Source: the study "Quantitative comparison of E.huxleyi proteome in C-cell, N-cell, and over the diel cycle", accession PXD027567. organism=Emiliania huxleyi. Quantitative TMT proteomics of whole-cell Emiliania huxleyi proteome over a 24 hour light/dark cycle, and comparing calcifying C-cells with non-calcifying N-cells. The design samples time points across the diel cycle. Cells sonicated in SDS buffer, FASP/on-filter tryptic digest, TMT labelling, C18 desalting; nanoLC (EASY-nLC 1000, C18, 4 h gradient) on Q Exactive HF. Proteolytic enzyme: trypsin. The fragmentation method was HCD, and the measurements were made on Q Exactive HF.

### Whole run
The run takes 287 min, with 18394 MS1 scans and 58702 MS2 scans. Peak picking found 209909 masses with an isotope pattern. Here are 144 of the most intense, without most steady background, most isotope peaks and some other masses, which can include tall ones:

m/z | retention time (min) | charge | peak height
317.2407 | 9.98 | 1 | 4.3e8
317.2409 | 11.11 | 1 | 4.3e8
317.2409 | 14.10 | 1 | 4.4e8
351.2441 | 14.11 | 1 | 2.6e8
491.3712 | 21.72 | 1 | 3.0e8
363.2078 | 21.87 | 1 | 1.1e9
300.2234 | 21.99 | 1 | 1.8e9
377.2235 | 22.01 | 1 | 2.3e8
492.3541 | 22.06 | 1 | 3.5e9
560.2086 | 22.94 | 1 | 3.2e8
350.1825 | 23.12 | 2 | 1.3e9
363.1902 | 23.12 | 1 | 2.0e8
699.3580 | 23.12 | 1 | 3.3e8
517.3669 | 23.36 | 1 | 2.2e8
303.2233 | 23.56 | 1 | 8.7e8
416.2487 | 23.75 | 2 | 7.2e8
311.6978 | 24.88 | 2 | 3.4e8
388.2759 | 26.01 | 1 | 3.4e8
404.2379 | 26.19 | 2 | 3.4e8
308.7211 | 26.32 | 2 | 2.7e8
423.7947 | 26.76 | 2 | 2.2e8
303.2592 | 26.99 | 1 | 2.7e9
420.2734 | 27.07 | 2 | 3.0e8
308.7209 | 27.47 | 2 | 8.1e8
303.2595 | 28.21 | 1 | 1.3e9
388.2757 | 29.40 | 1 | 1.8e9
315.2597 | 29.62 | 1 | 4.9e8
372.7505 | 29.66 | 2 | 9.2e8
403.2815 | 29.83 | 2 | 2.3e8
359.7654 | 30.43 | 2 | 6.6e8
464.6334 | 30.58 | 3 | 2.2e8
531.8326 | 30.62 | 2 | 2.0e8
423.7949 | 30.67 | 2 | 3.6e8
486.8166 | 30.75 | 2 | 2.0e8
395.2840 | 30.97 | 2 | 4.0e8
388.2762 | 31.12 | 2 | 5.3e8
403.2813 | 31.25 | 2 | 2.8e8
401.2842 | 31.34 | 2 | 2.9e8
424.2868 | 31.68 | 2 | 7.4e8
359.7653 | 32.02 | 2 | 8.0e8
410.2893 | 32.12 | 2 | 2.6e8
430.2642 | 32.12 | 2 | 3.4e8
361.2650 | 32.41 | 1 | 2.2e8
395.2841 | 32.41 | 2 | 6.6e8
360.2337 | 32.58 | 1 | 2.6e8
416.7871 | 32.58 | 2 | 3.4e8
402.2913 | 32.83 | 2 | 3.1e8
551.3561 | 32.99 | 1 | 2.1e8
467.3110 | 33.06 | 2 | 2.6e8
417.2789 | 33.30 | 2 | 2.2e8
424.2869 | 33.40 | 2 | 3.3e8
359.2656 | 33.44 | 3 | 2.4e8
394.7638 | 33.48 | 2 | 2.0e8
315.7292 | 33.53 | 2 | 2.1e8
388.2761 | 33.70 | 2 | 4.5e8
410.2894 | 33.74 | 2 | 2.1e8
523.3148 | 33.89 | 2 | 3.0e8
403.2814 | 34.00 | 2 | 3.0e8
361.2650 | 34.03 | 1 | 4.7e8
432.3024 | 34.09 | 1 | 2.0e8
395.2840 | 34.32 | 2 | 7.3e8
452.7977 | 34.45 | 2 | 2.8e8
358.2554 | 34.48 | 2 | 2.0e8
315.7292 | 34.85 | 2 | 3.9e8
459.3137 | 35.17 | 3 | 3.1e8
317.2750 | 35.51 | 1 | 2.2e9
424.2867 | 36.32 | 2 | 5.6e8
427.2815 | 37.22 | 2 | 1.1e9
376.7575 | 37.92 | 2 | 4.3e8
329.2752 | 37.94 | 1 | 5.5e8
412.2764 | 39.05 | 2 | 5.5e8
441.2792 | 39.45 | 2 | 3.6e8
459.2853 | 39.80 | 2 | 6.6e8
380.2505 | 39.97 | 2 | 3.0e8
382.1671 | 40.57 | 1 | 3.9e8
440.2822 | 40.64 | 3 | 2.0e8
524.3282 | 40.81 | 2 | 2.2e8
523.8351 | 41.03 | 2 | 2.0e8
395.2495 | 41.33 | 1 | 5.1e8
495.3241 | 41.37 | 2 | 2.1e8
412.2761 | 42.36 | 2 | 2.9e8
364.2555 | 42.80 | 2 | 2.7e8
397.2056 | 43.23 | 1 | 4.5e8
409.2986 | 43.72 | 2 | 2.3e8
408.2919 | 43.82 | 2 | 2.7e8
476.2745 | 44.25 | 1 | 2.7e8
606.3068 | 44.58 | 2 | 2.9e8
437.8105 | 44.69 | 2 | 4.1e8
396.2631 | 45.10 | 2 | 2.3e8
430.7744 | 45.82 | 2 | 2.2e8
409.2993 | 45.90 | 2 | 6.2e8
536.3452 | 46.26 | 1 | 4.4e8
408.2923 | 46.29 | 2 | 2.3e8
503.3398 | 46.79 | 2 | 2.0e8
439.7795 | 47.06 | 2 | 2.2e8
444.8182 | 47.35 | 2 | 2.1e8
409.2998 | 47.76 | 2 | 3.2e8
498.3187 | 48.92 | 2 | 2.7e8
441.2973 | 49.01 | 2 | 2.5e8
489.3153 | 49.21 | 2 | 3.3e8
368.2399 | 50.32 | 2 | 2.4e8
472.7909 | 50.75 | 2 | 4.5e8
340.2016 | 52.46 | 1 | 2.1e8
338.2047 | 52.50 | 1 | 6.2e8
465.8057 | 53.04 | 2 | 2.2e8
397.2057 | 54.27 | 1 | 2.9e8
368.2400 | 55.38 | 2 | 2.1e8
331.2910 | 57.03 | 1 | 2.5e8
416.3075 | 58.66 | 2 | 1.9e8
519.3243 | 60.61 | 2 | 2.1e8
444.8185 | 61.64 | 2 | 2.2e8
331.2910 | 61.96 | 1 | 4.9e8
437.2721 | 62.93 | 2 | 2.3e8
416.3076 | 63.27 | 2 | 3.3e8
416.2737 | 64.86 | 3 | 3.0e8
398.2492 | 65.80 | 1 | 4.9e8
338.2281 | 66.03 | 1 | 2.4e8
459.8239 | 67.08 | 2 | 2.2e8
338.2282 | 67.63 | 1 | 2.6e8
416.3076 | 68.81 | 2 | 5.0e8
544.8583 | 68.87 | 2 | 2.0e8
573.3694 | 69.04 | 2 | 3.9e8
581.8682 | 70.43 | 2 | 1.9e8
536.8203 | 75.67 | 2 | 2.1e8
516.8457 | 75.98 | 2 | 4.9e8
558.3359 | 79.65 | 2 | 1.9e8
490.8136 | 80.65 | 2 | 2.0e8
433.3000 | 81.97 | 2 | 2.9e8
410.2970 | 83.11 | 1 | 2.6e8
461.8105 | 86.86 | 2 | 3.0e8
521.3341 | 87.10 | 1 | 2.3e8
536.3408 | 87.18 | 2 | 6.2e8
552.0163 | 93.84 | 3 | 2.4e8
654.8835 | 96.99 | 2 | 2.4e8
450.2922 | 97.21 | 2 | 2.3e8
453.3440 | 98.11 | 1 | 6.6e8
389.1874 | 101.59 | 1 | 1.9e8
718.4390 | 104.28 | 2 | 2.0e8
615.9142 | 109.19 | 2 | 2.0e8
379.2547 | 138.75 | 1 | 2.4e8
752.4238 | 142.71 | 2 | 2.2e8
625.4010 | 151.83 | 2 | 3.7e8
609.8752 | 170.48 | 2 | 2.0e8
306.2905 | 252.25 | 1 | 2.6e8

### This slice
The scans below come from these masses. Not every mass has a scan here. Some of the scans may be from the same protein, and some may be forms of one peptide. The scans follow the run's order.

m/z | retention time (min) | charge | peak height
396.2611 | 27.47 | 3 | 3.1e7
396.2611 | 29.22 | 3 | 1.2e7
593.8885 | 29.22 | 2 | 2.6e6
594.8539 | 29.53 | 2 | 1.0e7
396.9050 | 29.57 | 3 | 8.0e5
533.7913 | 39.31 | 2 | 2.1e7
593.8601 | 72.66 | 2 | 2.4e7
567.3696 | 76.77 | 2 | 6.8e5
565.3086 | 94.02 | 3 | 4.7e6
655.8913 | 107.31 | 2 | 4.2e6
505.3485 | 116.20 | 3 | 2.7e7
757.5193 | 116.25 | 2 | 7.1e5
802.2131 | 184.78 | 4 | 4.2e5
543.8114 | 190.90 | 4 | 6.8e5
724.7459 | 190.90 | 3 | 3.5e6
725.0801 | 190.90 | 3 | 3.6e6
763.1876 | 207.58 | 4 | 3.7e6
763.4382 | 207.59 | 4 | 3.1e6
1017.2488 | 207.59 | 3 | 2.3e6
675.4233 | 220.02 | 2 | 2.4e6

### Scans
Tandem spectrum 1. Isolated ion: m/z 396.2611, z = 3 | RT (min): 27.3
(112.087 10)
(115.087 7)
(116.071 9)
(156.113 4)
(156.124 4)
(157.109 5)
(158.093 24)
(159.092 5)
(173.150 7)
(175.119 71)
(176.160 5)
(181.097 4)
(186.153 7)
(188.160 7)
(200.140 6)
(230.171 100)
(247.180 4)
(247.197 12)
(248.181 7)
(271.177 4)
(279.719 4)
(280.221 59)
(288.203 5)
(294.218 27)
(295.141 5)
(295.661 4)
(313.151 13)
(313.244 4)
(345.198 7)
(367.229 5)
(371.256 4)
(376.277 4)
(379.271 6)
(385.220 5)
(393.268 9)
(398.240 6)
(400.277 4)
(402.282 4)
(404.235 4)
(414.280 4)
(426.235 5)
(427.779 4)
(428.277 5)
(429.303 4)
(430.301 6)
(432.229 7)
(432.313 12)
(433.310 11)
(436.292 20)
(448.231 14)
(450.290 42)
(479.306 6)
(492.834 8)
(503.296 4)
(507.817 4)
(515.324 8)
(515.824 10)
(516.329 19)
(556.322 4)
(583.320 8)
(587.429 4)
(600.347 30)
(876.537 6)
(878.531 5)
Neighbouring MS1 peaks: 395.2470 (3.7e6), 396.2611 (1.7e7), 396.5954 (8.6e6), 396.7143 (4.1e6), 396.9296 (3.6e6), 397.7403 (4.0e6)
Ion assignments: 175.119: y(1), 288.203: y(2), 600.347: y(6), 587.429: b(1), 294.218: b(1)^2, 371.256: b(3)^2, 450.290: b(5)^2, 157.109: y(1)-18, 158.093: y(1)-17, 271.177: y(2)-17, 583.320: y(6)-17, 313.151: internal GPAS, 112.087: imm(R-17), 230.171: tag ion
Proposed peptide: (tmt)-K(tmt)GPASLR
Est. probability: 0.80

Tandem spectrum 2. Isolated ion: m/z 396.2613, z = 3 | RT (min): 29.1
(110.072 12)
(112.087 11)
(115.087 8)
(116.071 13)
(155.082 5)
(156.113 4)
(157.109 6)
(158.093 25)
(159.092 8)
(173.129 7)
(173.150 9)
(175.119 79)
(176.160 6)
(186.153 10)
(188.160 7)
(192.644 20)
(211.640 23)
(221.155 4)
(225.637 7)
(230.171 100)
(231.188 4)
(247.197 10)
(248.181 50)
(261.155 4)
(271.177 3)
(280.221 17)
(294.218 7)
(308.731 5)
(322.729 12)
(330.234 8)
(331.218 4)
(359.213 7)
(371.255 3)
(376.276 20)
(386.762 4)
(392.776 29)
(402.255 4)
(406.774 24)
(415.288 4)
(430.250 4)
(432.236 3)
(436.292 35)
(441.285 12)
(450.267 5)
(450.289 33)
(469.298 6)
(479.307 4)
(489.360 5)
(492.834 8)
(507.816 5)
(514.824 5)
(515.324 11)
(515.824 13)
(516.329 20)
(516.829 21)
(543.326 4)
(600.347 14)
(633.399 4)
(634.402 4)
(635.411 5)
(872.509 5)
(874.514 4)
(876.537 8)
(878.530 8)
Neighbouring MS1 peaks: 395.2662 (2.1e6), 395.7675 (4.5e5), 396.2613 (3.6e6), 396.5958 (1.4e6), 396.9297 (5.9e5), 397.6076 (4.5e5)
Ion assignments: 175.119: y(1), 543.326: y(5), 600.347: y(6), 294.218: b(1)^2, 322.729: b(2)^2, 371.255: b(3)^2, 406.774: b(4)^2, 450.289: b(5)^2, 157.109: y(1)-18, 158.093: y(1)-17, 271.177: y(2)-17, 441.285: b(5)-18^2, 112.087: imm(R-17), 230.171: tag ion
Proposed peptide: (tmt)-K(tmt)GPASLR
Est. probability: 0.99

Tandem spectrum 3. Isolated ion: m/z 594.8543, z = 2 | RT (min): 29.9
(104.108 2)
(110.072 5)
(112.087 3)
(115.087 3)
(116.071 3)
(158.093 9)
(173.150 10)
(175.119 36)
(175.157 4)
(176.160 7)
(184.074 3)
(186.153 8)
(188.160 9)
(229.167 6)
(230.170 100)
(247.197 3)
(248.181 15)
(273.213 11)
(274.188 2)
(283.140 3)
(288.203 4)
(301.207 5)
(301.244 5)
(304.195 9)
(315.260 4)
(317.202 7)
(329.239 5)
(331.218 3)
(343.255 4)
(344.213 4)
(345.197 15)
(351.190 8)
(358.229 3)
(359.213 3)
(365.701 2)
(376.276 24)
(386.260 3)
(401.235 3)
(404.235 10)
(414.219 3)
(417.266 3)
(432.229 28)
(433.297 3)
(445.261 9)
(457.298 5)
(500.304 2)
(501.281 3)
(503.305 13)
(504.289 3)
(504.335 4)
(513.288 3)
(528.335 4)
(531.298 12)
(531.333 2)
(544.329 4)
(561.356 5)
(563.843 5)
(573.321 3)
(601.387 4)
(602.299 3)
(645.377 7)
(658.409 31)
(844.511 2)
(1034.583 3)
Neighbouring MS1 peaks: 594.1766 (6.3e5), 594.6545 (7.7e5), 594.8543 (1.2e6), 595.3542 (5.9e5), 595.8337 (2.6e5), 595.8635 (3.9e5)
Ion assignments: 376.276: y(1), 504.335: y(2), 561.356: y(3), 658.409: y(4), 844.511: y(6), 345.197: b(1), 432.229: b(2), 531.298: b(3), 544.329: y(3)-17, 414.219: b(2)-18, 513.288: b(3)-18, 317.202: a(1), 404.235: a(2), 503.305: a(3), 283.140: internal PGQ, 230.170: tag ion
Proposed peptide: (tmt)-DSVPGQK(tmt)
Est. probability: 0.85

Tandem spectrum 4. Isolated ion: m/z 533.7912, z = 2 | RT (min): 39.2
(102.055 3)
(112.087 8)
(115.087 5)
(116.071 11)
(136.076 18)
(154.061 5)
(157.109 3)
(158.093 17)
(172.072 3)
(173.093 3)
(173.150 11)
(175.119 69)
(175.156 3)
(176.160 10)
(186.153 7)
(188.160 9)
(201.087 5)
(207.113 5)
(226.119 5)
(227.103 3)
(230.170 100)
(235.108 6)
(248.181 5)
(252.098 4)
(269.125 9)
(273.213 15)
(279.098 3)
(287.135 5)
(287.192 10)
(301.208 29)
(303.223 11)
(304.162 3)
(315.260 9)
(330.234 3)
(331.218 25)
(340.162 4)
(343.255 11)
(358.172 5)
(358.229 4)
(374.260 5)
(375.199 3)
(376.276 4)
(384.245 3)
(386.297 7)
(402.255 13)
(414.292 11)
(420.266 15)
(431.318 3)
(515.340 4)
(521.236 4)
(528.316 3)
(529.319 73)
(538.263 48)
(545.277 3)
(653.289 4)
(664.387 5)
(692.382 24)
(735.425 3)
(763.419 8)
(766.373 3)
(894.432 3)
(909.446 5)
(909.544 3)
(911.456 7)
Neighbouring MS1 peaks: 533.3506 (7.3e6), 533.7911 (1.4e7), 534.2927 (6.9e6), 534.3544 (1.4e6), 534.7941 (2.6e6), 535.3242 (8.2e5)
Ion assignments: 175.119: y(1), 304.162: y(2), 375.199: y(3), 538.263: y(4), 653.289: y(5), 766.373: y(6), 301.208: b(1), 414.292: b(2), 529.319: b(3), 692.382: b(4), 763.419: b(5), 157.109: y(1)-18, 158.093: y(1)-17, 287.135: y(2)-17, 358.172: y(3)-17, 521.236: y(4)-17, 273.213: a(1), 386.297: a(2), 664.387: a(4), 735.425: a(5), 173.093: internal AE-28, 201.087: internal AE, 207.113: internal YA-28, 235.108: internal YA, 279.098: internal DY, 102.055: imm(E), 112.087: imm(R-17), 136.076: imm(Y), 230.170: tag ion
Proposed peptide: (tmt)-AIDYAER
Est. probability: 0.99

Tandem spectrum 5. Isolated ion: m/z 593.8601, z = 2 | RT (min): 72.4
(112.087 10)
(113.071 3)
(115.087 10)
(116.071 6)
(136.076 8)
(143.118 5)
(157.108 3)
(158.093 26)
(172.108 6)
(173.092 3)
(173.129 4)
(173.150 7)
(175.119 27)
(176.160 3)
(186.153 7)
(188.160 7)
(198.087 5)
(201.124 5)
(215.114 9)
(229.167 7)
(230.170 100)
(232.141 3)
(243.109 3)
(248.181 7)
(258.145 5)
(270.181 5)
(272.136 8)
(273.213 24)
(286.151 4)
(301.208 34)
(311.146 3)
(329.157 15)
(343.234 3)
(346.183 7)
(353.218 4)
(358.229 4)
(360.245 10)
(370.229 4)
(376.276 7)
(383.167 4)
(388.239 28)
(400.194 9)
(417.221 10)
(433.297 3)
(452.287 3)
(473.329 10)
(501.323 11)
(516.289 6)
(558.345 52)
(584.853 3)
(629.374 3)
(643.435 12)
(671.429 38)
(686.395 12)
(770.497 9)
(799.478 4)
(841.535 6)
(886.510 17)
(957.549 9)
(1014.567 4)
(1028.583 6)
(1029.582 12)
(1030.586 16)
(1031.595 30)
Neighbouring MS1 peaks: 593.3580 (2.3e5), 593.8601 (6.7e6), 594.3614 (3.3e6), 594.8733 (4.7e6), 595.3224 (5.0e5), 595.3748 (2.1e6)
Ion assignments: 175.119: y(1), 232.141: y(2), 346.183: y(4), 417.221: y(5), 516.289: y(6), 629.374: y(7), 686.395: y(8), 799.478: y(9), 886.510: y(10), 301.208: b(1), 388.239: b(2), 501.323: b(3), 558.345: b(4), 671.429: b(5), 770.497: b(6), 841.535: b(7), 157.108: y(1)-18, 158.093: y(1)-17, 215.114: y(2)-17, 272.136: y(3)-17, 329.157: y(4)-17, 400.194: y(5)-17, 370.229: b(2)-18, 273.213: a(1), 360.245: a(2), 473.329: a(3), 643.435: a(5), 584.853: precursor-18^2, 173.129: internal SI-28, 201.124: internal SI, 243.109: internal AGGG, 258.145: internal SIG, 270.181: internal GIV, 112.087: imm(R-17), 230.170: tag ion
Proposed peptide: (tmt)-ASIGIVAGGGR
Est. probability: 0.99

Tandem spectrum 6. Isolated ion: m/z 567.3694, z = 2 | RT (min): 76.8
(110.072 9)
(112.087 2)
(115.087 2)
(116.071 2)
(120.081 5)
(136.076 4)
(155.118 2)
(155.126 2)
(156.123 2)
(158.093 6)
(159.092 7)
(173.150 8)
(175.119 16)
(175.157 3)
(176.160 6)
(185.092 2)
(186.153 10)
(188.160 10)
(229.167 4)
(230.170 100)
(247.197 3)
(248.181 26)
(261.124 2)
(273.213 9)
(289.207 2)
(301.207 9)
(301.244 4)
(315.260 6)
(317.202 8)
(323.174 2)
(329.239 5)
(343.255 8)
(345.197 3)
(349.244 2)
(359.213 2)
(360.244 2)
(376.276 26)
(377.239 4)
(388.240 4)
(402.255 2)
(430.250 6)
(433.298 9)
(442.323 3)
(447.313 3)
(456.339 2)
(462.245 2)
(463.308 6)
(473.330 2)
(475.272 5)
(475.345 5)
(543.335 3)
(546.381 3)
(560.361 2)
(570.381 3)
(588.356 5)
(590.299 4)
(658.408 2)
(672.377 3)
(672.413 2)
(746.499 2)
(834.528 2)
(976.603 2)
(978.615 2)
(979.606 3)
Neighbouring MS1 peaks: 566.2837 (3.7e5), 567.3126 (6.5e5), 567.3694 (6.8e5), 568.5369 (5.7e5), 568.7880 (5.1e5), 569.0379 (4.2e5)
Ion assignments: 376.276: y(1), 433.298: y(2), 546.381: y(3), 746.499: y(5), 317.202: b(1), 388.240: b(2), 475.272: b(3), 588.356: b(4), 289.207: a(1), 360.244: a(2), 560.361: a(4), 230.170: tag ion
Proposed peptide: (tmt)-SASLIGK(tmt)
Est. probability: 0.75

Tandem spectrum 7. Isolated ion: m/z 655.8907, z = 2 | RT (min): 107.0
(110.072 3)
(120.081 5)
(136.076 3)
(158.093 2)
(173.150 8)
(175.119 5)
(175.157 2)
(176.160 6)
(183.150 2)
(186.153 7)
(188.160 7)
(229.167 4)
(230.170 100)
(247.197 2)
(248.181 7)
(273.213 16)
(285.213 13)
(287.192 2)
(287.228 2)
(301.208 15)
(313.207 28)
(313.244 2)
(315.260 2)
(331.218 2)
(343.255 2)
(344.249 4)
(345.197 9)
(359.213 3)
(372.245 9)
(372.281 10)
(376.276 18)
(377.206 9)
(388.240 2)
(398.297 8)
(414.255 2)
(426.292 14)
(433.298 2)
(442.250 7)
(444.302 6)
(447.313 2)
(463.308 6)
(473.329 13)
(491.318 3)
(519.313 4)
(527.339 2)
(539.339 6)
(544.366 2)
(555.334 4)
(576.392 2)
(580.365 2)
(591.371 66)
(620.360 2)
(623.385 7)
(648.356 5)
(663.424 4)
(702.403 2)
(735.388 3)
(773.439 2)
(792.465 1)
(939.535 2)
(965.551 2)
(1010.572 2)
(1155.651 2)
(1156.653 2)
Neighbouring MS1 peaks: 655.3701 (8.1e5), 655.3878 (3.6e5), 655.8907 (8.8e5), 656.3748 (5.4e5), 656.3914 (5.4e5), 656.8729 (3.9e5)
Ion assignments: 376.276: y(1), 463.308: y(2), 576.392: y(3), 663.424: y(4), 792.465: y(5), 939.535: y(6), 1010.572: y(7), 301.208: b(1), 372.245: b(2), 519.313: b(3), 648.356: b(4), 735.388: b(5), 273.213: a(1), 344.249: a(2), 491.318: a(3), 620.360: a(4), 120.081: imm(F), 230.170: tag ion
Proposed peptide: (tmt)-AAFESLSK(tmt)
Est. probability: 0.99

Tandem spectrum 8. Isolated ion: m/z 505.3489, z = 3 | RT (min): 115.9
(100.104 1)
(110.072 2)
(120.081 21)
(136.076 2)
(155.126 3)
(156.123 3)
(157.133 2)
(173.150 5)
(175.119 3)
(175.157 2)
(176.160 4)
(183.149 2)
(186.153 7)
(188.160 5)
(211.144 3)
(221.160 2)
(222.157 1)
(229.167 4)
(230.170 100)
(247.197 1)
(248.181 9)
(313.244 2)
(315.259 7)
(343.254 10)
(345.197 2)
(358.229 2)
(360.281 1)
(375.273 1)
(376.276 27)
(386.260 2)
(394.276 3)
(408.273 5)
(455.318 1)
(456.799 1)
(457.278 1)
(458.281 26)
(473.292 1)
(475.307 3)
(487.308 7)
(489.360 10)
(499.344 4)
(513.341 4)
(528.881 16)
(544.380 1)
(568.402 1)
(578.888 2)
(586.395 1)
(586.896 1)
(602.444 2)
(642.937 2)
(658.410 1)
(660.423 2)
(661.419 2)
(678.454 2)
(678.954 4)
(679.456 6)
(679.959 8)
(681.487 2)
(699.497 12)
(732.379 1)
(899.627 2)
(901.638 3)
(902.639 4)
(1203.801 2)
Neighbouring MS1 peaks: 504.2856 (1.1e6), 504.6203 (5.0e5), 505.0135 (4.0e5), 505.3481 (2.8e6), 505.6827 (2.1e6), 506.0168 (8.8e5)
Ion assignments: 376.276: y(1), 489.360: y(2), 602.444: y(3), 699.497: y(4), 528.881: y(5)^2, 586.395: y(6)^2, 343.254: b(1), 458.281: b(2), 408.273: b(3)^2, 456.799: b(4)^2, 513.341: b(5)^2, 681.487: y(4)-18, 315.259: a(1), 499.344: precursor-18^3, 568.402: internal K(tmt)PL, 230.170: tag ion, 586.896: y(6)^2 iso1
Proposed peptide: (tmt)-IDK(tmt)PLLK(tmt)
Est. probability: 0.99

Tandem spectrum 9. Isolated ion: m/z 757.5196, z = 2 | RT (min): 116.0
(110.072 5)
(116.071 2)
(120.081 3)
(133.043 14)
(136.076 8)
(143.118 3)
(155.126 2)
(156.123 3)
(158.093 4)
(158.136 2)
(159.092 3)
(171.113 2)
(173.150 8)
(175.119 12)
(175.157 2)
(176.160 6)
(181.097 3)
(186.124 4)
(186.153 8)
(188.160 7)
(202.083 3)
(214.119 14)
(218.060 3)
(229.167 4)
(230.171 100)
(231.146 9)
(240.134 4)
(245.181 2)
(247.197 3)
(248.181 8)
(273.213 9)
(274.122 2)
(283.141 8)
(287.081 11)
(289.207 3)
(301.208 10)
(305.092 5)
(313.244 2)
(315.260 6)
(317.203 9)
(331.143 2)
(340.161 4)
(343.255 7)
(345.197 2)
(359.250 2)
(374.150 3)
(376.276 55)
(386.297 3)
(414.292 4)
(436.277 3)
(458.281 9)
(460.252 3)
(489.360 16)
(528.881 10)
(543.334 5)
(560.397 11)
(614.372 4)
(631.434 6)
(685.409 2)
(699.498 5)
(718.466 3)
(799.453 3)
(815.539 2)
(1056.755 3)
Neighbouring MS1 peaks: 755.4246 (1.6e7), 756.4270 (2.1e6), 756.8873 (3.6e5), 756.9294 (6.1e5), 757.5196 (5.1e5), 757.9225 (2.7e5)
Same neutral mass as scan 8, in a different charge state and at about the same time. The peaks in common include scan 8's b(1), b(2), y(1), y(2), y(4) and y(5)^2.
Ion assignments: 376.276: y(1), 489.360: y(2), 699.498: y(4), 1056.755: y(5), 528.881: y(5)^2, 343.255: b(1), 458.281: b(2), 815.539: b(3), 359.250: y(1)-17, 315.260: a(1), 230.171: tag ion
Proposed peptide: (tmt)-IDK(tmt)PLLK(tmt)
Est. probability: 0.85

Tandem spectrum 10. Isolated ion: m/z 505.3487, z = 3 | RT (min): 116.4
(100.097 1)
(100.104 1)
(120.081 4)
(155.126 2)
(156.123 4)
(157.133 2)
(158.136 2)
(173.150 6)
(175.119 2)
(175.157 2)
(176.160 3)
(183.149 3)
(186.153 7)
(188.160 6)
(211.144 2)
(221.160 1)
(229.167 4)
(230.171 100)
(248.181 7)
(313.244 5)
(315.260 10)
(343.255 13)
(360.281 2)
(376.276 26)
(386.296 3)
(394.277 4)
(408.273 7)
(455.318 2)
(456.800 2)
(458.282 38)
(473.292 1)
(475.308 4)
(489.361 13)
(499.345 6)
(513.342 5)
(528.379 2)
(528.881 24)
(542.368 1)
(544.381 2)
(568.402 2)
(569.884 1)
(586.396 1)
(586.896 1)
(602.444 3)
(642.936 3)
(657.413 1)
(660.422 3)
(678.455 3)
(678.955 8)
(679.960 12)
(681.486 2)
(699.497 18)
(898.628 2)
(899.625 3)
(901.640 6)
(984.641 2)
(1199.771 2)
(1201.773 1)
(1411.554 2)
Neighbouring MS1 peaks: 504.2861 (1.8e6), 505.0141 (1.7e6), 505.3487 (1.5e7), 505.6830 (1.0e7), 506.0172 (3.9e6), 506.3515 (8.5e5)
Same neutral mass as scan 9, in a different charge state and at about the same time. Recurring here: scan 9's b(1), b(2), y(1), y(2), y(4) and y(5)^2.
Ion assignments: 376.276: y(1), 489.361: y(2), 602.444: y(3), 699.497: y(4), 528.881: y(5)^2, 586.396: y(6)^2, 343.255: b(1), 458.282: b(2), 408.273: b(3)^2, 456.800: b(4)^2, 513.342: b(5)^2, 569.884: b(6)^2, 681.486: y(4)-18, 315.260: a(1), 499.345: precursor-18^3, 183.149: internal PL-28, 211.144: internal PL, 455.318: internal K(tmt)P, 473.292: internal DK(tmt), 568.402: internal K(tmt)PL, 230.171: tag ion, 586.896: y(6)^2 iso1
Proposed peptide: (tmt)-IDK(tmt)PLLK(tmt)
Est. probability: 0.99

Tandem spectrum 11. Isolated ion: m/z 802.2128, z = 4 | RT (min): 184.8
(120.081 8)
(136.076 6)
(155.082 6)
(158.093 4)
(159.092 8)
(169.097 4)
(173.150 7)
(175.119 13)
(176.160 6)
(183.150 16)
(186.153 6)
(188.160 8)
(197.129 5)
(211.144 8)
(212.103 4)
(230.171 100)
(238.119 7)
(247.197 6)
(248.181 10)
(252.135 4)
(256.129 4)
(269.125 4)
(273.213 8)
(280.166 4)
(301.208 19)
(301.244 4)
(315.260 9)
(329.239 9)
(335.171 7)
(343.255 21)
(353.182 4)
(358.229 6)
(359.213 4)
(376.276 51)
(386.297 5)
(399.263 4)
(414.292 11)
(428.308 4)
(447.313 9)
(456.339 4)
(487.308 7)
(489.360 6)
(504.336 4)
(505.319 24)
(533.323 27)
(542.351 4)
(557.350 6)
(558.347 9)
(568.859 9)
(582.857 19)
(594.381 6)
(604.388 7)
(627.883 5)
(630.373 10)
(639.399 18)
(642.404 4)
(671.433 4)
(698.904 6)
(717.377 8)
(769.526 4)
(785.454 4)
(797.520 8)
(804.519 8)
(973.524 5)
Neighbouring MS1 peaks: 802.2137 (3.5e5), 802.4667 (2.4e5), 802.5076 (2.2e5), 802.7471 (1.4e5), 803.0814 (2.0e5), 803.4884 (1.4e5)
Ion assignments: 376.276: y(1), 505.319: y(2), 604.388: y(3), 698.904: y(11)^2, 797.520: b(5), 399.263: b(5)^2, 533.323: b(8)^2, 582.857: b(9)^2, 639.399: b(10)^2, 487.308: y(2)-18, 769.526: a(5), 238.119: internal PGT-18, 252.135: internal PPG, 256.129: internal PGT, 269.125: internal PGN, 353.182: internal PPGT, 230.171: tag ion
Proposed peptide: (tmt)-RAQLVPGNVLPLSSM(ox)PPGTVINNVEK(tmt) at M+1
Est. probability: 0.85

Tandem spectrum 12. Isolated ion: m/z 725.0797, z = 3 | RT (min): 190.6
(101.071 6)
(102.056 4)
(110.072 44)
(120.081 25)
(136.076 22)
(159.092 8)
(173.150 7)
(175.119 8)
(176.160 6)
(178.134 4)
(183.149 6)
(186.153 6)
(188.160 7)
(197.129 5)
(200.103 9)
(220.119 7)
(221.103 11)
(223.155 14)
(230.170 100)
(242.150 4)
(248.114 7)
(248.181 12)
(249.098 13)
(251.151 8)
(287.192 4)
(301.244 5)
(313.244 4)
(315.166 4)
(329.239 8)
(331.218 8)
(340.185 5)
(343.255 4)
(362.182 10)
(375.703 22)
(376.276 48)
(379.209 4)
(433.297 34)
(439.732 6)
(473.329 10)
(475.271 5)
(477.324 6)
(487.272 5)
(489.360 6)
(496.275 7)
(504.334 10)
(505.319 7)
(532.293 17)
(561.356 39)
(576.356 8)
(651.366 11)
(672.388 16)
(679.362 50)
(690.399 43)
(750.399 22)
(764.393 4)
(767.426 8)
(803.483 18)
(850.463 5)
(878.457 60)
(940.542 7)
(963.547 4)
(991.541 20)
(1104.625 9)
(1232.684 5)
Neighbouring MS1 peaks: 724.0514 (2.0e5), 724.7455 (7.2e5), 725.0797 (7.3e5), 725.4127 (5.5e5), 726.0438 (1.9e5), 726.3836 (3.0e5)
Ion assignments: 376.276: y(1), 433.297: y(2), 504.334: y(3), 561.356: y(4), 690.399: y(5), 803.483: y(6), 940.542: y(7), 331.218: b(1), 475.271: b(3), 532.293: b(4), 679.362: b(5), 750.399: b(6), 878.457: b(7), 991.541: b(8), 1104.625: b(9), 1232.684: b(10), 672.388: y(5)-18, 651.366: a(5), 850.463: a(7), 963.547: a(8), 200.103: internal AQ, 223.155: internal HI-28, 242.150: internal QI, 251.151: internal HI, 379.209: internal IQH, 101.071: imm(Q), 102.056: imm(E), 110.072: imm(H), 120.081: imm(F), 230.170: tag ion
Proposed peptide: (tmt)-TSGGFAQIIQHIEGAGK(tmt) at M+1
Est. probability: 0.99

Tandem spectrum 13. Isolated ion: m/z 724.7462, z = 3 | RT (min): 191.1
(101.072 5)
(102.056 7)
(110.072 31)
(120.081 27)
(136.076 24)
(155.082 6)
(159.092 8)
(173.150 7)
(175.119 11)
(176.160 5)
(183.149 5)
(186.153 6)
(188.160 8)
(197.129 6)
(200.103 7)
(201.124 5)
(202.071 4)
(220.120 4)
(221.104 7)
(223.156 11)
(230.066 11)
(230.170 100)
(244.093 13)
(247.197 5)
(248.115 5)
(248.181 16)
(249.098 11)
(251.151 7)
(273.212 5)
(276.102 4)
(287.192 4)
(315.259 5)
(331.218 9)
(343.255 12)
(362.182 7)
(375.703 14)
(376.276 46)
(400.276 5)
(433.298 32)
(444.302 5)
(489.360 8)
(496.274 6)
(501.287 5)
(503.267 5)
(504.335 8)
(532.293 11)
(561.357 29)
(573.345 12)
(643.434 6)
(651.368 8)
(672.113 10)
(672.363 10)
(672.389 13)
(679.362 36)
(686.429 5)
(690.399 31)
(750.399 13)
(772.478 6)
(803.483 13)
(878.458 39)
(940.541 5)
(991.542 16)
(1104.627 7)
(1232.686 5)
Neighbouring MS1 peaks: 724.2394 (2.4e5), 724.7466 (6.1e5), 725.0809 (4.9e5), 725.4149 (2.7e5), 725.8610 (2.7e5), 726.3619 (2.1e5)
Ion assignments: 376.276: y(1), 433.298: y(2), 504.335: y(3), 561.357: y(4), 690.399: y(5), 803.483: y(6), 940.541: y(7), 331.218: b(1), 532.293: b(4), 679.362: b(5), 750.399: b(6), 878.458: b(7), 991.542: b(8), 1104.627: b(9), 1232.686: b(10), 672.389: y(5)-18, 651.368: a(5), 200.103: internal AQ, 223.156: internal HI-28, 251.151: internal HI, 101.072: imm(Q), 102.056: imm(E), 110.072: imm(H), 120.081: imm(F), 230.170: tag ion
Proposed peptide: (tmt)-TSGGFAQIIQHIEGAGK(tmt)
Est. probability: 0.99

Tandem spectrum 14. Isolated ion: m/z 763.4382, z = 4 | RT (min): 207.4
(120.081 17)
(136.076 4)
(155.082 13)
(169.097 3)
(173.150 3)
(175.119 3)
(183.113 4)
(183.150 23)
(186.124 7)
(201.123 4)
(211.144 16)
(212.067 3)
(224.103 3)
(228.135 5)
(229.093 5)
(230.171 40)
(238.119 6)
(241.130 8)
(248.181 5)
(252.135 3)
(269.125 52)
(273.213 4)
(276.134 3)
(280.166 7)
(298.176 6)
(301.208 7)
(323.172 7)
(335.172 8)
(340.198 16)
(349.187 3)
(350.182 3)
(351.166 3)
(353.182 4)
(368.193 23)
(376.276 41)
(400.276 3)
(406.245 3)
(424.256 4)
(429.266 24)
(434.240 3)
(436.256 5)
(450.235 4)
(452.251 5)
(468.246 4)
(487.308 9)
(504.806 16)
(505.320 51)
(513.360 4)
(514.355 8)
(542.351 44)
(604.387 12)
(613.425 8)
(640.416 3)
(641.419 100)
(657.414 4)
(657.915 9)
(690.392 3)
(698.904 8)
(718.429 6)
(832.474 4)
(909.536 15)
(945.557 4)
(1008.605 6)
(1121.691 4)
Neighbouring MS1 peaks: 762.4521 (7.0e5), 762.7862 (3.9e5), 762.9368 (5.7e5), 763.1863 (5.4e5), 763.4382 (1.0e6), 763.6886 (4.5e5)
Ion assignments: 376.276: y(1), 505.320: y(2), 604.387: y(3), 718.429: y(4), 832.474: y(5), 945.557: y(6), 698.904: y(11)^2, 301.208: b(1), 429.266: b(2), 542.351: b(3), 641.419: b(4), 909.536: b(7), 1008.605: b(8), 1121.691: b(9), 487.308: y(2)-18, 690.392: y(11)-17^2, 273.213: a(1), 514.355: a(3), 613.425: a(4), 155.082: internal PG, 183.113: internal LS-18, 183.150: internal LP-28, 201.123: internal LS, 211.144: internal LP, 228.135: internal IN, 229.093: internal NN, 252.135: internal PPG, 269.125: internal PGN, 280.166: internal PLS-18, 298.176: internal PLS, 353.182: internal PPGT, 368.193: internal VPGN, 424.256: internal NVLP, 452.251: internal PPGTV, 230.171: tag ion
Proposed peptide: (tmt)-AQLVPGNVLPLSSM(ox)PPGTVINNVEK(tmt) at M+2
Est. probability: 0.95

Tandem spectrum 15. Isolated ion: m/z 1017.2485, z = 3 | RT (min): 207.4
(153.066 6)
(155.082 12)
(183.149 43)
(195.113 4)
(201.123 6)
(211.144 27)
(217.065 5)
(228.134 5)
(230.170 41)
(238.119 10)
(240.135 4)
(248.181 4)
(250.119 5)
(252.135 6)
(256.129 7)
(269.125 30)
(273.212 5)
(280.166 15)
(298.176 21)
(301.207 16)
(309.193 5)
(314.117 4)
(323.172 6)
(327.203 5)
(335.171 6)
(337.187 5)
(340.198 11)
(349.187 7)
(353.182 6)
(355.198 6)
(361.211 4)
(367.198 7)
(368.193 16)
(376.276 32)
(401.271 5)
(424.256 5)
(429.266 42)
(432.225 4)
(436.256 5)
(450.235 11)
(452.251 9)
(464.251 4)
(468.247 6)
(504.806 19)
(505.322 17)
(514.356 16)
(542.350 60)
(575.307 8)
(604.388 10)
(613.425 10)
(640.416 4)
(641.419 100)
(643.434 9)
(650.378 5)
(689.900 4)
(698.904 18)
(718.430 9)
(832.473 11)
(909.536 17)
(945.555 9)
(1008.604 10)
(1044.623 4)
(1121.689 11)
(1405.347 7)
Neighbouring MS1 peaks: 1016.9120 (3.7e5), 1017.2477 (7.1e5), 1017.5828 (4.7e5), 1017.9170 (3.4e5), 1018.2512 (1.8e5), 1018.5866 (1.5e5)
Ion assignments: 376.276: y(1), 505.322: y(2), 604.388: y(3), 718.430: y(4), 832.473: y(5), 945.555: y(6), 1044.623: y(7), 650.378: y(10)^2, 698.904: y(11)^2, 301.207: b(1), 429.266: b(2), 542.350: b(3), 641.419: b(4), 909.536: b(7), 1008.604: b(8), 1121.689: b(9), 689.900: y(11)-18^2, 273.212: a(1), 401.271: a(2), 514.356: a(3), 613.425: a(4), 155.082: internal PG, 183.149: internal LP-28, 195.113: internal PP, 201.123: internal LS, 211.144: internal LP, 228.134: internal IN, 238.119: internal PGT-18, 252.135: internal PPG, 256.129: internal PGT, 269.125: internal PGN, 280.166: internal PLS-18, 298.176: internal PLS, 327.203: internal NVL, 353.182: internal PPGT, 355.198: internal PGTV, 368.193: internal VPGN, 424.256: internal NVLP, 452.251: internal PPGTV, 230.170: tag ion
Proposed peptide: (tmt)-AQLVPGNVLPLSSM(ox)PPGTVINNVEK(tmt) at M+1
Est. probability: 0.95

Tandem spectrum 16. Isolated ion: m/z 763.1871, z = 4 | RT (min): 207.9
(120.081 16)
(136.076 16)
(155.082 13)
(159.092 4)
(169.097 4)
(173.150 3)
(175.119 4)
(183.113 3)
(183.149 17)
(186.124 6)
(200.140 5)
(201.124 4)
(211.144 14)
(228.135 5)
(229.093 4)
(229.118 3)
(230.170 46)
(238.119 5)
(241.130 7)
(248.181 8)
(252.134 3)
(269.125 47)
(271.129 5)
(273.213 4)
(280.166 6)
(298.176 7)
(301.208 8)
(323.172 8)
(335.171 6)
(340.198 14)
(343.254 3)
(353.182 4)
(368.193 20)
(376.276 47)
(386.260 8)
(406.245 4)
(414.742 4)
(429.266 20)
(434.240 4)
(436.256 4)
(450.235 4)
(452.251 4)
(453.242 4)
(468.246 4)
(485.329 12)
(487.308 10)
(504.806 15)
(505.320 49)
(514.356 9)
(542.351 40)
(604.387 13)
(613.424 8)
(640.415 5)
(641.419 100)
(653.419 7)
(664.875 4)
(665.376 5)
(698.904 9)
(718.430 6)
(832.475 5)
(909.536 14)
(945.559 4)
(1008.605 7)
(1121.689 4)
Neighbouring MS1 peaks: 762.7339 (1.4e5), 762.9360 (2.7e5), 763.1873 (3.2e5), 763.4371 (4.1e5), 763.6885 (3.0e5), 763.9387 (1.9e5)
Ion assignments: 376.276: y(1), 505.320: y(2), 604.387: y(3), 718.430: y(4), 832.475: y(5), 945.559: y(6), 698.904: y(11)^2, 301.208: b(1), 429.266: b(2), 542.351: b(3), 641.419: b(4), 909.536: b(7), 1008.605: b(8), 1121.689: b(9), 487.308: y(2)-18, 273.213: a(1), 514.356: a(3), 613.424: a(4), 155.082: internal PG, 183.113: internal LS-18, 183.149: internal LP-28, 200.140: internal IN-28, 201.124: internal LS, 211.144: internal LP, 228.135: internal IN, 229.093: internal NN, 229.118: internal VE, 252.134: internal PPG, 269.125: internal PGN, 280.166: internal PLS-18, 298.176: internal PLS, 353.182: internal PPGT, 368.193: internal VPGN, 452.251: internal PPGTV, 230.170: tag ion
Proposed peptide: (tmt)-AQLVPGNVLPLSSM(ox)PPGTVINNVEK(tmt) at M+1
Est. probability: 0.95

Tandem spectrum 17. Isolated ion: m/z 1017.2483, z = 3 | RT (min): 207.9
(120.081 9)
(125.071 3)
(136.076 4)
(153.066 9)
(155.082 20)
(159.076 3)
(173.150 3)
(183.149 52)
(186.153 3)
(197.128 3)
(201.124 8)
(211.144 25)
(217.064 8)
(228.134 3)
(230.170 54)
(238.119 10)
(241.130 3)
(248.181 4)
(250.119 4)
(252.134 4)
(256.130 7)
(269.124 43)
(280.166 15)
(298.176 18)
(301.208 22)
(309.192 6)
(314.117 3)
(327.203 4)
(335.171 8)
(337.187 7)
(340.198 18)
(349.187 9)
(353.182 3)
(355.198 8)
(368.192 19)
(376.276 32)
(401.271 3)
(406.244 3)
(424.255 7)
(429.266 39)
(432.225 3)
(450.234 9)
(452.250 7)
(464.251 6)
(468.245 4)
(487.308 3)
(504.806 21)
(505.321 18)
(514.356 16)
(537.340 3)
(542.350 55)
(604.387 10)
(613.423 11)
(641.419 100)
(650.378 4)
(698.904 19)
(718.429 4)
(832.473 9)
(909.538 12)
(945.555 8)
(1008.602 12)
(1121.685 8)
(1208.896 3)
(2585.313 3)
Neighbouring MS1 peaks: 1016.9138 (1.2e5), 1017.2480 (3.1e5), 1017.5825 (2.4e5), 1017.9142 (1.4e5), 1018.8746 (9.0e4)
Ion assignments: 376.276: y(1), 505.321: y(2), 604.387: y(3), 718.429: y(4), 832.473: y(5), 945.555: y(6), 650.378: y(10)^2, 698.904: y(11)^2, 301.208: b(1), 429.266: b(2), 542.350: b(3), 641.419: b(4), 909.538: b(7), 1008.602: b(8), 1121.685: b(9), 487.308: y(2)-18, 401.271: a(2), 514.356: a(3), 613.423: a(4), 155.082: internal PG, 159.076: internal GT, 183.149: internal LP-28, 197.128: internal VP, 201.124: internal LS, 211.144: internal LP, 228.134: internal IN, 238.119: internal PGT-18, 252.134: internal PPG, 256.130: internal PGT, 269.124: internal PGN, 280.166: internal PLS-18, 298.176: internal PLS, 327.203: internal NVL, 353.182: internal PPGT, 355.198: internal PGTV, 368.192: internal VPGN, 424.255: internal NVLP, 452.250: internal PPGTV, 230.170: tag ion
Proposed peptide: (tmt)-AQLVPGNVLPLSSM(ox)PPGTVINNVEK(tmt) at M+1
Est. probability: 0.98

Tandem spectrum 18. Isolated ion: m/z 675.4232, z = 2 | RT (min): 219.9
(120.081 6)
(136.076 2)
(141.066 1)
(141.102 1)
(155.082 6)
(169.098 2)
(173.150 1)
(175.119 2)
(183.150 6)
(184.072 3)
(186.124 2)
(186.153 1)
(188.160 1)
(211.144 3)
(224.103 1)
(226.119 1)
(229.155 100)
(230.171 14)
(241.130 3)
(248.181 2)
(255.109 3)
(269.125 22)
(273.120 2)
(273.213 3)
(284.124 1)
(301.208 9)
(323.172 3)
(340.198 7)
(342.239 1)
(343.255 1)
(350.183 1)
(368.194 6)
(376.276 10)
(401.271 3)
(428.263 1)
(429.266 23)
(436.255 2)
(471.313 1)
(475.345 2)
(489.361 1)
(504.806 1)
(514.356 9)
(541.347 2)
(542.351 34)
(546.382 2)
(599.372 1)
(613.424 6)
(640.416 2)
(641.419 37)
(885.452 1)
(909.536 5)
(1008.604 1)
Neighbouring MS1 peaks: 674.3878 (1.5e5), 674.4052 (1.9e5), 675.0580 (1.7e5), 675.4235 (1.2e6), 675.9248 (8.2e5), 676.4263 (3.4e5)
Ion assignments: 229.155: y(2), 342.239: y(3), 301.208: b(1), 429.266: b(2), 542.351: b(3), 641.419: b(4), 909.536: b(7), 1008.604: b(8), 211.144: y(2)-18, 273.213: a(1), 401.271: a(2), 514.356: a(3), 613.424: a(4), 155.082: internal PG, 269.125: internal PGN, 368.194: internal VPGN, 230.171: tag ion
Proposed peptide: (tmt)-AQLVPGNVLPL
Est. probability: 0.99

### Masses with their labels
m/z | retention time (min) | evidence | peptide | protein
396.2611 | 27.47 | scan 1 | (tmt)-K(tmt)GPASLR (uncertain) | Uncharacterized protein (A0A6V2TAK4), if the peptide is right
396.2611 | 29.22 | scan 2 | (tmt)-K(tmt)GPASLR | Uncharacterized protein (A0A6V2TAK4)
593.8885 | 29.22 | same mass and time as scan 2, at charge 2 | (tmt)-K(tmt)GPASLR | Uncharacterized protein (A0A6V2TAK4)
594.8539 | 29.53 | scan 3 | (tmt)-DSVPGQK(tmt) | Uncharacterized protein (A0A6V2TAK4)
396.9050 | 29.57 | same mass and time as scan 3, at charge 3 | (tmt)-DSVPGQK(tmt) | Uncharacterized protein (A0A6V2TAK4)
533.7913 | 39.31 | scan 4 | (tmt)-AIDYAER | Uncharacterized protein (A0A6V2TAK4)
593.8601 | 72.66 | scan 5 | (tmt)-ASIGIVAGGGR | Uncharacterized protein (A0A6V2TAK4)
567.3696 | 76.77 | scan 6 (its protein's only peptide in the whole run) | (tmt)-SASLIGK(tmt) (uncertain) | Endonuclease/exonuclease/phosphatase domain-containing protein (R1FPT5), if the peptide is right (rests on one peptide)
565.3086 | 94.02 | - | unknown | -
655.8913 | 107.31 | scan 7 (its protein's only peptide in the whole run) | (tmt)-AAFESLSK(tmt) | Carboxymuconolactone decarboxylase-like domain-containing protein (R1DG19) (rests on one peptide)
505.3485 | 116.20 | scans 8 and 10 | (tmt)-IDK(tmt)PLLK(tmt) | Uncharacterized protein (A0A6V2TAK4)
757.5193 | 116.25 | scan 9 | (tmt)-IDK(tmt)PLLK(tmt) | Uncharacterized protein (A0A6V2TAK4)
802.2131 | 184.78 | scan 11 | (tmt)-RAQLVPGNVLPLSSM(ox)PPGTVINNVEK(tmt) at M+1 | Uncharacterized protein (A0A6V2TAK4)
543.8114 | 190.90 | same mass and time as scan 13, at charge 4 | (tmt)-TSGGFAQIIQHIEGAGK(tmt) | Uncharacterized protein (A0A6V2TAK4)
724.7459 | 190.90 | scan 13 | (tmt)-TSGGFAQIIQHIEGAGK(tmt) | Uncharacterized protein (A0A6V2TAK4)
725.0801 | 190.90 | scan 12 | (tmt)-TSGGFAQIIQHIEGAGK(tmt) at M+1 | Uncharacterized protein (A0A6V2TAK4)
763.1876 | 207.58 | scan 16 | (tmt)-AQLVPGNVLPLSSM(ox)PPGTVINNVEK(tmt) at M+1 | Uncharacterized protein (A0A6V2TAK4)
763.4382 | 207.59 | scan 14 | (tmt)-AQLVPGNVLPLSSM(ox)PPGTVINNVEK(tmt) at M+2 | Uncharacterized protein (A0A6V2TAK4)
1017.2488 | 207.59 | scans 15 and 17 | (tmt)-AQLVPGNVLPLSSM(ox)PPGTVINNVEK(tmt) at M+1 | Uncharacterized protein (A0A6V2TAK4)
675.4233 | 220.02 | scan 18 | (tmt)-AQLVPGNVLPL | Uncharacterized protein (A0A6V2TAK4)

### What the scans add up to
- Scans 2, 3, 4, 5, 8, 9, 10, 11, 12, 13, 14, 15, 16, 17 and 18: 9 peptides of Uncharacterized protein (EHUX00137_LOCUS29619, A0A6V2TAK4). These scans cover residues 58-71, 127-152, 163-179, 198-215 and 262-268 of its 289 residues. Scan 1 may belong here too.